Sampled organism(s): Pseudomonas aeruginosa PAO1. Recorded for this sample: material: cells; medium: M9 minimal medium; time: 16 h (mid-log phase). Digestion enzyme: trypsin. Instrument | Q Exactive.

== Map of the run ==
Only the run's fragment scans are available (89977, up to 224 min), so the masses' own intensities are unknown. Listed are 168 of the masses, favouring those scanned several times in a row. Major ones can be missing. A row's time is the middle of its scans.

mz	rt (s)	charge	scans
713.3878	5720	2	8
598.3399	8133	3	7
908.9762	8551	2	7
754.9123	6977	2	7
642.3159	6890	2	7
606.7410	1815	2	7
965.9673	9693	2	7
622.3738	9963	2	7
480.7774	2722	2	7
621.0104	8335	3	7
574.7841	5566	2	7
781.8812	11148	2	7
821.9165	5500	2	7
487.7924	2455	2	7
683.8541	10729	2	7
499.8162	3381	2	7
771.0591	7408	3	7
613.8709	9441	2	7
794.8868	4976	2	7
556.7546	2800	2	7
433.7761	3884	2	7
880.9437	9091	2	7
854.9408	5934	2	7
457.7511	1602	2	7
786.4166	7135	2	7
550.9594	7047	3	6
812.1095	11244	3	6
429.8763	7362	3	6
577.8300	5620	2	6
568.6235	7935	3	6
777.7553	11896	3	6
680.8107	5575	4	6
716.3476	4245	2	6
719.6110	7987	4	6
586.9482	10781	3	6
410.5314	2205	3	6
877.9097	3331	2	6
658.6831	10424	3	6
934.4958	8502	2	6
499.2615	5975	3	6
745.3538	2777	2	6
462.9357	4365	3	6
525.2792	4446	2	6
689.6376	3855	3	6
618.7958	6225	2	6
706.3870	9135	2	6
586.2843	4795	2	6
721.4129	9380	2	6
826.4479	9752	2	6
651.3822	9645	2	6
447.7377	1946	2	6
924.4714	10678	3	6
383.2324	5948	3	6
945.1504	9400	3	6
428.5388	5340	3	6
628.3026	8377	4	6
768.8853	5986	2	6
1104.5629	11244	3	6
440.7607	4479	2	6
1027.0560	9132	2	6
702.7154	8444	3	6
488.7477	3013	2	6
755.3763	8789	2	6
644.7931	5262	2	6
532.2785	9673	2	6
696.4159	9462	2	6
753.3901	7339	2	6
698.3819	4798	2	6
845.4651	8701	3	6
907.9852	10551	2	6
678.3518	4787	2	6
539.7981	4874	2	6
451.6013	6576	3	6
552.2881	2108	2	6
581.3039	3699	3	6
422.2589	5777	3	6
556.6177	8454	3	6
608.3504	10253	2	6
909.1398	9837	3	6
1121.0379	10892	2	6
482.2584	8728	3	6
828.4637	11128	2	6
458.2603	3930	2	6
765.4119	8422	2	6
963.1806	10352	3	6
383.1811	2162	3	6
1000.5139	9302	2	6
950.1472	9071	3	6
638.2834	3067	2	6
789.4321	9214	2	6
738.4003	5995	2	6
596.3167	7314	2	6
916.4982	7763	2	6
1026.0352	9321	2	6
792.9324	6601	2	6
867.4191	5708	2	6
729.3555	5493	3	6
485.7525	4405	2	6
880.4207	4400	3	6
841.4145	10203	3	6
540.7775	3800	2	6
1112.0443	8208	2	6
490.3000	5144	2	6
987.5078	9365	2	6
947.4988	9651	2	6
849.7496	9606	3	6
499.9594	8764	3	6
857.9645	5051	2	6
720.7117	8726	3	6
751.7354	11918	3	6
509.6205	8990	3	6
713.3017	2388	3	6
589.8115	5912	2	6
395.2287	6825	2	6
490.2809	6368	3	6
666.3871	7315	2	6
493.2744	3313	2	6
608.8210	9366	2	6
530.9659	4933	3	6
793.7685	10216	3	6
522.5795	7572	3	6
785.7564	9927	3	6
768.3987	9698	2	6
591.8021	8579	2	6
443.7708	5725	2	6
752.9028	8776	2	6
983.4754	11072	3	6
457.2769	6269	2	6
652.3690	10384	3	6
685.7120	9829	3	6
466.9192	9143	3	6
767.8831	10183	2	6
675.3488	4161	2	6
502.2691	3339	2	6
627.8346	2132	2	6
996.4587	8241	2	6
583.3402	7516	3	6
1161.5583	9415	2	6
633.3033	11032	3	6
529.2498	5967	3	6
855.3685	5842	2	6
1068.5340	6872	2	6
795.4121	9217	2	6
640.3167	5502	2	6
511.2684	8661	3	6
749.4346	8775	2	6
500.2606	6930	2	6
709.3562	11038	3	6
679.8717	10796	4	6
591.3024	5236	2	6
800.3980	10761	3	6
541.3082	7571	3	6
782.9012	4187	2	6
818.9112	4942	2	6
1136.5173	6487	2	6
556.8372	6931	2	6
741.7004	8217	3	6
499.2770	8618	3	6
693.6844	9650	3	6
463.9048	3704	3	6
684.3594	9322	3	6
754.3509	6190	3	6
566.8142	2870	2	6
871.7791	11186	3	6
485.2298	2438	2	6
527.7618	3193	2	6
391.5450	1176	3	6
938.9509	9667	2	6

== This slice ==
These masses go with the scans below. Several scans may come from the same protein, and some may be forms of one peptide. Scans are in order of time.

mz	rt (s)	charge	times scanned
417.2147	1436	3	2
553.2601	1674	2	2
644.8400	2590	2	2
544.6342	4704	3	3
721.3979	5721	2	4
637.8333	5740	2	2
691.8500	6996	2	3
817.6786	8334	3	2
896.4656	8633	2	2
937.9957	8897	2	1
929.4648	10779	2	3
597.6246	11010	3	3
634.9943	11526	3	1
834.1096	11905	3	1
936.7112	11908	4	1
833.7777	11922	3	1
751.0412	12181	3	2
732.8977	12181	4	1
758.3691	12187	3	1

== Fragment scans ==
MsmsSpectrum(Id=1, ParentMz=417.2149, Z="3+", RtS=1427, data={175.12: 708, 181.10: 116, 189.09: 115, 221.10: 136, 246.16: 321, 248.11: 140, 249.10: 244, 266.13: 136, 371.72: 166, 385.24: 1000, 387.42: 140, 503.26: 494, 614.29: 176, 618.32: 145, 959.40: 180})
Call: QHPLAAEEQAR [very high, 99%]
Protein: Glutamate--cysteine ligase (gshA, Q9HTY6)
Annotated peaks: 175.12 = y1, 246.16 = y2, 248.11 = b2-H2O, 249.10 = b2-NH3, 266.13 = b2, 503.26 = y4, 614.29 = y5-H2O, 618.32 = b6

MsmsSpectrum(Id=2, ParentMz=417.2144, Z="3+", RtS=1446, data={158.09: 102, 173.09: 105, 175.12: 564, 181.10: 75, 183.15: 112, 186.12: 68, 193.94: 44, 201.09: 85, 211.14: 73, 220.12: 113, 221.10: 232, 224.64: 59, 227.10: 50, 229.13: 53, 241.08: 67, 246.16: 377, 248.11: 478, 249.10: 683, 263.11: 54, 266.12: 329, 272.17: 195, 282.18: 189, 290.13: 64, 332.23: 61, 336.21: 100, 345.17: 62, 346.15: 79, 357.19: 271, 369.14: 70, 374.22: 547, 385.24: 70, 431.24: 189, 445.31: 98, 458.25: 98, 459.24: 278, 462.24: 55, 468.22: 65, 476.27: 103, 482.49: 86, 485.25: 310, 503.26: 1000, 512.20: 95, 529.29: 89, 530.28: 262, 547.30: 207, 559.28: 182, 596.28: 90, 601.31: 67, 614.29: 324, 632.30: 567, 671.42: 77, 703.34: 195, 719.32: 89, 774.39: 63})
The same precursor as scan 1 and at about the same time. The peaks in common include scan 1's b2, y1, y2 and y4.
Call: QHPLAAEEQAR [very high, 99%]
Protein: Glutamate--cysteine ligase (gshA, Q9HTY6)
Annotated peaks: 158.09 = y1-NH3, 173.09 = AE-CO internal, 175.12 = y1, 183.15 = PL-CO internal, 201.09 = AE internal, 211.14 = PL internal, 229.13 = y2-NH3, 246.16 = y2, 248.11 = b2-H2O, 249.10 = b2-NH3, 266.12 = b2, 282.18 = PLA internal, 345.17 = b3-H2O, 346.15 = b3-NH3, 357.19 = y3-NH3, 374.22 = y3, 458.25 = b4-H2O, 459.24 = b4-NH3, 476.27 = b4, 485.25 = y4-H2O, 503.26 = y4, 529.29 = b5-H2O, 530.28 = b5-NH3, 547.30 = b5, 601.31 = b6-NH3, 614.29 = y5-H2O, 632.30 = y5, 703.34 = y6

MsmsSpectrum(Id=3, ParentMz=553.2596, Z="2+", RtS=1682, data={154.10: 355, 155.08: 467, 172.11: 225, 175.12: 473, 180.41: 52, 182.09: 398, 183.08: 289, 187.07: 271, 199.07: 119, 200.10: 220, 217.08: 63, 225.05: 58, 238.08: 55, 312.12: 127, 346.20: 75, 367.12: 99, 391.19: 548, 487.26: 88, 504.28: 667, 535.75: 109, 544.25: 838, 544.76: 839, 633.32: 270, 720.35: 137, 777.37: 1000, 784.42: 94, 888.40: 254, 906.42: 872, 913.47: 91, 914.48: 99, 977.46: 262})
Call: QAEGSELSER [very high, 99%]
Protein: Glutamate--cysteine ligase (gshA, Q9HTY6)
Annotated peaks: 172.11 = a2, 175.12 = y1, 182.09 = b2-H2O, 183.08 = b2-NH3, 187.07 = EG internal, 199.07 = SE-H2O internal, 200.10 = b2, 217.08 = SE internal, 312.12 = b3-NH3, 391.19 = y3, 504.28 = y4, 544.25 = parent-H2O++, 544.76 = parent-H2O++ iso1, 633.32 = y5, 720.35 = y6, 777.37 = y7, 888.40 = y8-H2O, 906.42 = y8, 977.46 = y9

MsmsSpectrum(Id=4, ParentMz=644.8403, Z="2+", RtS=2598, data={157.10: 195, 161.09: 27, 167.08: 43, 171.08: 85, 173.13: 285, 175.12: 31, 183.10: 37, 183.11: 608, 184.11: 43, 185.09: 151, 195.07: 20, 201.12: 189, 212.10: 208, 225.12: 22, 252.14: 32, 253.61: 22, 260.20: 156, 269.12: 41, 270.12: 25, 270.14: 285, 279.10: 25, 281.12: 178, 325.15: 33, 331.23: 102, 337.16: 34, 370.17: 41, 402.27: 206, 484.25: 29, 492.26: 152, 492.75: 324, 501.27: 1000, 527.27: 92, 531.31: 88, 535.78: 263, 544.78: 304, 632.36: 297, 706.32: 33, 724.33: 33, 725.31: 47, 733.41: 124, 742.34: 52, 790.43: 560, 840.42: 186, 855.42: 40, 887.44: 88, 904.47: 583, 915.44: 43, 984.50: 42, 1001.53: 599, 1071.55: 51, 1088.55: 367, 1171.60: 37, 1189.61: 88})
Call: VTSPNGTTEAAIK [very high, 99%]
Protein: Pyrroline-5-carboxylate reductase (proC, P22008)
Annotated peaks: 157.10 = SP-CO internal, 167.08 = SP-H2O internal, 173.13 = a2, 183.11 = b2-H2O, 184.11 = PN-CO internal, 185.09 = SP internal, 201.12 = b2, 212.10 = PN internal, 260.20 = y2, 269.12 = PNG internal, 270.14 = b3-H2O, 331.23 = y3, 370.17 = PNGT internal, 402.27 = y4, 492.26 = y10-H2O++, 492.75 = y10-NH3++, 501.27 = y10++, 531.31 = y5, 535.78 = y11-H2O++, 544.78 = y11++, 632.36 = y6, 733.41 = y7, 790.43 = y8, 887.44 = y9-NH3, 904.47 = y9, 984.50 = y10-NH3, 1001.53 = y10, 1088.55 = y11, 1171.60 = y12-H2O, 1189.61 = y12

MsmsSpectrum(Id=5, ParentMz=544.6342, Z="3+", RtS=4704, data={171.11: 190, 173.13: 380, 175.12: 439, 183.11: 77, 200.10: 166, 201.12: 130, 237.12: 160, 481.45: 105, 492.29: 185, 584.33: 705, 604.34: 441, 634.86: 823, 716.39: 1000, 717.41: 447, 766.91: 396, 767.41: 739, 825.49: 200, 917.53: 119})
Call: VTYTGERPVQALAAR [high, 90%]
Protein: Glutamate--cysteine ligase (gshA, Q9HTY6)
Annotated peaks: 173.13 = a2, 175.12 = y1, 183.11 = b2-H2O, 200.10 = QA internal, 201.12 = b2, 584.33 = y11++, 634.86 = y12++, 716.39 = y13++, 766.91 = y14++, 825.49 = y8

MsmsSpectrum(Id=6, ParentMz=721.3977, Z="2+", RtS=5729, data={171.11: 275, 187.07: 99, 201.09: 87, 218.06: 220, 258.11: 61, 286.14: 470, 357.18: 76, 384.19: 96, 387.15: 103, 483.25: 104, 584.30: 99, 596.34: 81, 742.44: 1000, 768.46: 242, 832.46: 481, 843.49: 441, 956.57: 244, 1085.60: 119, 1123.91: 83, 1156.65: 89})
Call: VADAELTPSAQVLK [high, 90%]
Protein: Glutamate--cysteine ligase (gshA, Q9HTY6)
Annotated peaks: 171.11 = b2, 187.07 = AD internal, 201.09 = AE internal, 258.11 = ADA internal, 286.14 = b3, 357.18 = b4, 384.19 = PSAQ internal, 387.15 = ADAE internal, 483.25 = PSAQV internal, 742.44 = y7, 843.49 = y8, 956.57 = y9, 1085.60 = y10, 1156.65 = y11

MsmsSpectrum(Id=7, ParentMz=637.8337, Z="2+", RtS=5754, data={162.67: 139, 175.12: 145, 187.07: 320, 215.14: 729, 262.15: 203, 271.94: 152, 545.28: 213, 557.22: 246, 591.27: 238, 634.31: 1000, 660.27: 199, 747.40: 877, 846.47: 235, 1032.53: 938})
Call: EIGEVLGVSESR [very high, 99%]
Protein: RNA polymerase sigma factor FliA (fliA, P29248)
Annotated peaks: 175.12 = y1, 187.07 = GE internal, 215.14 = a2, 262.15 = y2, 634.31 = y6, 747.40 = y7, 846.47 = y8, 1032.53 = y10

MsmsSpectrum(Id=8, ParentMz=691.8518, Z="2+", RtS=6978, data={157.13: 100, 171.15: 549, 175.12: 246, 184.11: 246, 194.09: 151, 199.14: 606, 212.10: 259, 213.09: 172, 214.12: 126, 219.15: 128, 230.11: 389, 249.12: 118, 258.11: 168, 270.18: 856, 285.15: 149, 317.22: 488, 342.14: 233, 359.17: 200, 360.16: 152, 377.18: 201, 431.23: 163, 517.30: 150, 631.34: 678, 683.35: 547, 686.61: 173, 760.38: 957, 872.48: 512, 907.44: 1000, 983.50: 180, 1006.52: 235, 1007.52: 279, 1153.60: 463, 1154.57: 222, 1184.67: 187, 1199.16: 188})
Call: QTFVFEGGAEGIK [very high, 99%]
Protein: Secreted protein (PA2464, Q9I118)
Annotated peaks: 212.10 = b2-H2O, 213.09 = b2-NH3, 230.11 = b2, 258.11 = GAE internal, 317.22 = y3, 359.17 = b3-H2O, 360.16 = b3-NH3, 377.18 = b3, 517.30 = y5, 631.34 = y7, 683.35 = parent-NH3++, 760.38 = y8, 907.44 = y9, 1006.52 = y10, 1007.52 = y10 iso1, 1153.60 = y11

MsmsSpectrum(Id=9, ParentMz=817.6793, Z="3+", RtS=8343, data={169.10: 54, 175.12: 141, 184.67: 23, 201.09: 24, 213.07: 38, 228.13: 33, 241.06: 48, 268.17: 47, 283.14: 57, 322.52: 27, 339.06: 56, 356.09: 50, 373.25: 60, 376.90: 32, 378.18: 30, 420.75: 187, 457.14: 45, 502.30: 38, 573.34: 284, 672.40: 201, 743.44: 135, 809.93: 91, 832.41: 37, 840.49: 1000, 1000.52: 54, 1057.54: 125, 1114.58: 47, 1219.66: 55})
Call: not identified

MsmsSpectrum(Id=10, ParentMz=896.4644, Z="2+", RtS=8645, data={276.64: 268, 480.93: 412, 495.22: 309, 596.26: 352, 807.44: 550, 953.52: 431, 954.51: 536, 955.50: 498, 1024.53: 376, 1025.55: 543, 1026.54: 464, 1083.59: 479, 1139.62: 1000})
Call: LDEHTLYLPYATSLR [high, 90%]
Protein: Glutamate--cysteine ligase (gshA, Q9HTY6)
Annotated peaks: 495.22 = b4, 596.26 = b5, 807.44 = y7, 1083.59 = y9

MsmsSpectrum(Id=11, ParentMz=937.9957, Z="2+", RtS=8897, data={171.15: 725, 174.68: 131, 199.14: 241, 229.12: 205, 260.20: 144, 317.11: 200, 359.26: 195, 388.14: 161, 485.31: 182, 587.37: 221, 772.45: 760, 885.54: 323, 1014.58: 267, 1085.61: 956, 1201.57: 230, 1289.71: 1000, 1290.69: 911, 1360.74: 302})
Call: VVSDNAGFAEIGQVEVLK [very high, 99%]
Protein: Secreted protein (PA2464, Q9I118)
Annotated peaks: 171.15 = a2, 199.14 = b2, 229.12 = VE internal, 260.20 = y2, 317.11 = SDN internal, 359.26 = y3, 388.14 = SDNA internal, 587.37 = y5, 772.45 = y7, 885.54 = y8, 1014.58 = y9, 1085.61 = y10, 1289.71 = y12, 1360.74 = y13

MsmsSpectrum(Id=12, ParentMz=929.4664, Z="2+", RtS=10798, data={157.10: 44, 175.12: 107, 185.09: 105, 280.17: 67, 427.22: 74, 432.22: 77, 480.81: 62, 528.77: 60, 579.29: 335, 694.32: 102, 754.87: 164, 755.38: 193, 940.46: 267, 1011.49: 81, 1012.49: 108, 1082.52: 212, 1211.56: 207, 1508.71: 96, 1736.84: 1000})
Call: none found

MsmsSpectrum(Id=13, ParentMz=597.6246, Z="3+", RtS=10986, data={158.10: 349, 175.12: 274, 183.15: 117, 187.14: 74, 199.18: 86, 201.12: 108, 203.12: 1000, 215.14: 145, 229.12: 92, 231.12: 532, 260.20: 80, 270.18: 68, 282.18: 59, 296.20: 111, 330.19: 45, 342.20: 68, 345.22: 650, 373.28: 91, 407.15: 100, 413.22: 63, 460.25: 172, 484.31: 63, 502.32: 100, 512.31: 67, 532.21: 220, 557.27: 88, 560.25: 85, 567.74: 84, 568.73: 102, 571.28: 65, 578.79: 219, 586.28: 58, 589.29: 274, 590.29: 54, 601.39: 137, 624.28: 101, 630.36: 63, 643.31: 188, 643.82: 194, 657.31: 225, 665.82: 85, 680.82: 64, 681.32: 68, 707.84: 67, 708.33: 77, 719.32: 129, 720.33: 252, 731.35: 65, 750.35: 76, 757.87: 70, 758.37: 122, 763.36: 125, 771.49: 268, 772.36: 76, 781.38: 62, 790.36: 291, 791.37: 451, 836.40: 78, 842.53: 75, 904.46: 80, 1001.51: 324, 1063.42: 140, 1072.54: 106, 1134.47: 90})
Call: no confident match

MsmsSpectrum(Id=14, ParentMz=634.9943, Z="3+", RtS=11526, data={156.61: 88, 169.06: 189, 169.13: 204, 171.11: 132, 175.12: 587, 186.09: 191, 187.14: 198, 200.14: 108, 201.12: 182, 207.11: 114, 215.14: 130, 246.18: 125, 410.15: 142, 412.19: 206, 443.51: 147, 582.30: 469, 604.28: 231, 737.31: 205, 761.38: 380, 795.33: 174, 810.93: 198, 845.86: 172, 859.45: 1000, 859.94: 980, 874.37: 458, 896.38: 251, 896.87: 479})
Call: unknown

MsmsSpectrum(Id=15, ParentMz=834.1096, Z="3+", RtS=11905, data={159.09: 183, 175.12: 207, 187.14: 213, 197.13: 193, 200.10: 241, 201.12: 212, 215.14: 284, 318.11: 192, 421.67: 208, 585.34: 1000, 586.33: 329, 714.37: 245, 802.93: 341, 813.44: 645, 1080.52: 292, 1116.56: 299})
Call: LTLQTALGAAQMALSSEVEPAELR with an M+1 precursor [high, 90%]
Protein: Pyrroline-5-carboxylate reductase (proC, P22008)
Annotated peaks: 175.12 = y1, 187.14 = a2, 197.13 = b2-H2O, 200.10 = AQ internal, 201.12 = LS internal, 215.14 = b2, 585.34 = y5, 714.37 = y6, 813.44 = y7, 1116.56 = y10

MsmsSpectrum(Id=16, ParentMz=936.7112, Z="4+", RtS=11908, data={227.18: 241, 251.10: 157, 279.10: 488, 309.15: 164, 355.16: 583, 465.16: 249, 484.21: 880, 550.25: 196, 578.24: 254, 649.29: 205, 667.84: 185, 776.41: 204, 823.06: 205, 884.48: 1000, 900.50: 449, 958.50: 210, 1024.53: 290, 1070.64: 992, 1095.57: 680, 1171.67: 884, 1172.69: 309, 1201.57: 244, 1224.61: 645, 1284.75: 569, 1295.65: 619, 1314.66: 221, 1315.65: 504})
Call: no confident match

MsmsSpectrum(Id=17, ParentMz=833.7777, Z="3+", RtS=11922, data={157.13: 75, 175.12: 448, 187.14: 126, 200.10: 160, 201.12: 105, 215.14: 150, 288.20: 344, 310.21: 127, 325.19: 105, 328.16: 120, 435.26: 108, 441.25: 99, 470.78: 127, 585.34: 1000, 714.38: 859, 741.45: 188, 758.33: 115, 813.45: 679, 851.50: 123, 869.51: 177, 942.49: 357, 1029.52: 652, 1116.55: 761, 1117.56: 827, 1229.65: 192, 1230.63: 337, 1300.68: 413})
Call: LTLQTALGAAQMALSSEVEPAELR [very high, 99%]
Protein: Pyrroline-5-carboxylate reductase (proC, P22008)
Annotated peaks: 175.12 = y1, 187.14 = a2, 200.10 = AQ internal, 201.12 = LS internal, 215.14 = b2, 288.20 = y2, 310.21 = b3-H2O, 328.16 = GAAQ internal, 585.34 = y5, 714.38 = y6, 741.45 = b7, 813.45 = y7, 851.50 = b9-H2O, 869.51 = b9, 942.49 = y8, 1029.52 = y9, 1116.55 = y10, 1117.56 = y10 iso1, 1229.65 = y11, 1300.68 = y12

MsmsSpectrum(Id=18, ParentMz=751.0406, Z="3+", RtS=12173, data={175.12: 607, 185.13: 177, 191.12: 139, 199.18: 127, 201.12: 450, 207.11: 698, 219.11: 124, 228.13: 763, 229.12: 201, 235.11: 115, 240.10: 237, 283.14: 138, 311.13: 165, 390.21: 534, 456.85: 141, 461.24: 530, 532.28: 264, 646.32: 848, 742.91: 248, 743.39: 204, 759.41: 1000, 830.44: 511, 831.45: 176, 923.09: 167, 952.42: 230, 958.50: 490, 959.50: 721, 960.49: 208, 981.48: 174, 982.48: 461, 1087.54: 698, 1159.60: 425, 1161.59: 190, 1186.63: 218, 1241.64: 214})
Call: SFQANGFEALVEQALNAASQR [very high, 99%]
Protein: Pyrroline-5-carboxylate reductase (proC, P22008)
Annotated peaks: 175.12 = y1, 185.13 = AL internal, 201.12 = VE-CO internal, 207.11 = a2, 228.13 = LN internal, 229.12 = VE internal, 235.11 = b2, 390.21 = y3, 461.24 = y4, 532.28 = y5, 646.32 = y6, 759.41 = y7, 830.44 = y8, 952.42 = b9, 958.50 = y9, 1087.54 = y10

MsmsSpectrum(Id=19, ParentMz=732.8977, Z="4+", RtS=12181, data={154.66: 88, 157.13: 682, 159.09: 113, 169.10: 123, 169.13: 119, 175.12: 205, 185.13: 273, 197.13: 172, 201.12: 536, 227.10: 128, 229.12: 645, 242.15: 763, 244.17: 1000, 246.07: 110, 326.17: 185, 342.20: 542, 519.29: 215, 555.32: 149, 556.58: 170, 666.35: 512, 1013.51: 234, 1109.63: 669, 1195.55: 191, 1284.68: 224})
Call: no reliable match

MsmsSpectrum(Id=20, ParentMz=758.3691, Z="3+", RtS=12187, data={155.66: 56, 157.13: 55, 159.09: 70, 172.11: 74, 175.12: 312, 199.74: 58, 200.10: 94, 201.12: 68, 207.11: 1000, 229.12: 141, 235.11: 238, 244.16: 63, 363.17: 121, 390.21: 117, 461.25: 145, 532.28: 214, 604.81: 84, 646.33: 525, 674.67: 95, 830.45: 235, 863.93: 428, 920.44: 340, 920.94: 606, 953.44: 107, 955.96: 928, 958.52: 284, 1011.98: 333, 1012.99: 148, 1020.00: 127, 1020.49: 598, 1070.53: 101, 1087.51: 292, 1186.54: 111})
Relative to scan 18, this peptide measures about 21.99 Da heavier. Shared peaks include scan 18's b2, y1, y3, y4, y5, y6, y8 and y9.
Call: SFQANGFEALVEQALNAASQR and a sodium ion in place of a proton (+21.982 Da), position not fixed by the fragments [high, 90%]
Protein: Pyrroline-5-carboxylate reductase (proC, P22008)
Annotated peaks: 172.11 = QA-CO internal, 175.12 = y1, 200.10 = QA internal, 207.11 = a2, 235.11 = b2, 363.17 = b3, 390.21 = y3, 461.25 = y4, 532.28 = y5, 604.81 = y11++, 646.33 = y6, 830.45 = y8, 920.44 = y17++, 920.94 = y17++ iso1, 955.96 = y18++, 958.52 = y9, 1020.00 = y19++

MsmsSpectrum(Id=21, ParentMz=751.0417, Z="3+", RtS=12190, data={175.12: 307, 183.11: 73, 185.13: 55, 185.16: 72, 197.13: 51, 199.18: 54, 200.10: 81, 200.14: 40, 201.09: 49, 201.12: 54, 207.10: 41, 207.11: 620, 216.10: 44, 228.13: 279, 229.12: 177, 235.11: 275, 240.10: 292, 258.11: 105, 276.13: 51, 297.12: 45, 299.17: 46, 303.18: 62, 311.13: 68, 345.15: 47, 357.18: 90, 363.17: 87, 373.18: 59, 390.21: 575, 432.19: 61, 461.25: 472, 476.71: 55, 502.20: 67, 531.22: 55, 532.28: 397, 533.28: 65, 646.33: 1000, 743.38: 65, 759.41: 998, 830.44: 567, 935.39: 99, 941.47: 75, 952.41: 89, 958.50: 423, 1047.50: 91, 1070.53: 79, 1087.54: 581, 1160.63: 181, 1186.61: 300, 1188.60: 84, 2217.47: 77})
The same precursor as scan 18 and at about the same time. Shared peaks include scan 18's y3, y4, y5, y6, y7, y8, y9 and y10.
Call: SFQANGFEALVEQALNAASQR [very high, 99%]
Protein: Pyrroline-5-carboxylate reductase (proC, P22008)
Annotated peaks: 175.12 = y1, 185.13 = AL internal, 200.10 = QA internal, 200.14 = LN-CO internal, 201.09 = EA internal, 201.12 = VE-CO internal, 207.11 = a2, 216.10 = SQ internal, 228.13 = LN internal, 229.12 = VE internal, 235.11 = b2, 240.10 = EQ-H2O internal, 258.11 = EQ internal, 276.13 = FQ internal, 299.17 = ALN internal, 303.18 = y2, 345.15 = b3-H2O, 357.18 = VEQ internal, 363.17 = b3, 373.18 = y3-NH3, 390.21 = y3, 461.25 = y4, 531.22 = b5-NH3, 532.28 = y5, 646.33 = y6, 759.41 = y7, 830.44 = y8, 935.39 = b9-NH3, 941.47 = y9-NH3, 952.41 = b9, 958.50 = y9, 1070.53 = y10-NH3, 1087.54 = y10, 1186.61 = y11

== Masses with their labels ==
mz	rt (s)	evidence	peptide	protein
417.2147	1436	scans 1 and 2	QHPLAAEEQAR	gshA
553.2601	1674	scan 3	QAEGSELSER	gshA
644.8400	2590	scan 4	VTSPNGTTEAAIK	proC
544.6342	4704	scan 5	VTYTGERPVQALAAR	gshA
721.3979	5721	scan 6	VADAELTPSAQVLK	gshA
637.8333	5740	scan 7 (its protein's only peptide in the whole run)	EIGEVLGVSESR	fliA (rests on one peptide)
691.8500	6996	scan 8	QTFVFEGGAEGIK	Secreted protein (Q9I118)
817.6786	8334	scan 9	unlabelled	-
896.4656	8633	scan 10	LDEHTLYLPYATSLR	gshA
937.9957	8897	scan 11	VVSDNAGFAEIGQVEVLK	Secreted protein (Q9I118)
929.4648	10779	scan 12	unlabelled	-
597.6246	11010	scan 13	unlabelled	-
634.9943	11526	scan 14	unlabelled	-
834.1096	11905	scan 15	LTLQTALGAAQMALSSEVEPAELR with an M+1 precursor	proC
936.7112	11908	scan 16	unlabelled	-
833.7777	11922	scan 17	LTLQTALGAAQMALSSEVEPAELR	proC
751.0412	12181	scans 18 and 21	SFQANGFEALVEQALNAASQR	proC
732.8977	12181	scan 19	unlabelled	-
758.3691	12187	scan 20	SFQANGFEALVEQALNAASQR with a sodium ion in place of a proton (+21.982 Da) (unlocalised)	proC

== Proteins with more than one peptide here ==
- Scans 1, 2, 3, 5, 6 and 10: 5 peptides of Glutamate--cysteine ligase (gshA, Q9HTY6). These scans cover residues 167-176, 222-236, 309-323, 438-451 and 477-487 of its 527 residues.
- Scans 4, 15, 17, 18, 20 and 21: 3 peptides of Pyrroline-5-carboxylate reductase (proC, P22008). These scans cover residues 204-227 and 230-263 of its 273 residues.
- Scans 8 and 11: 2 peptides of Secreted protein (PA2464, Q9I118). These scans cover residues 69-86 and 150-162 of its 174 residues.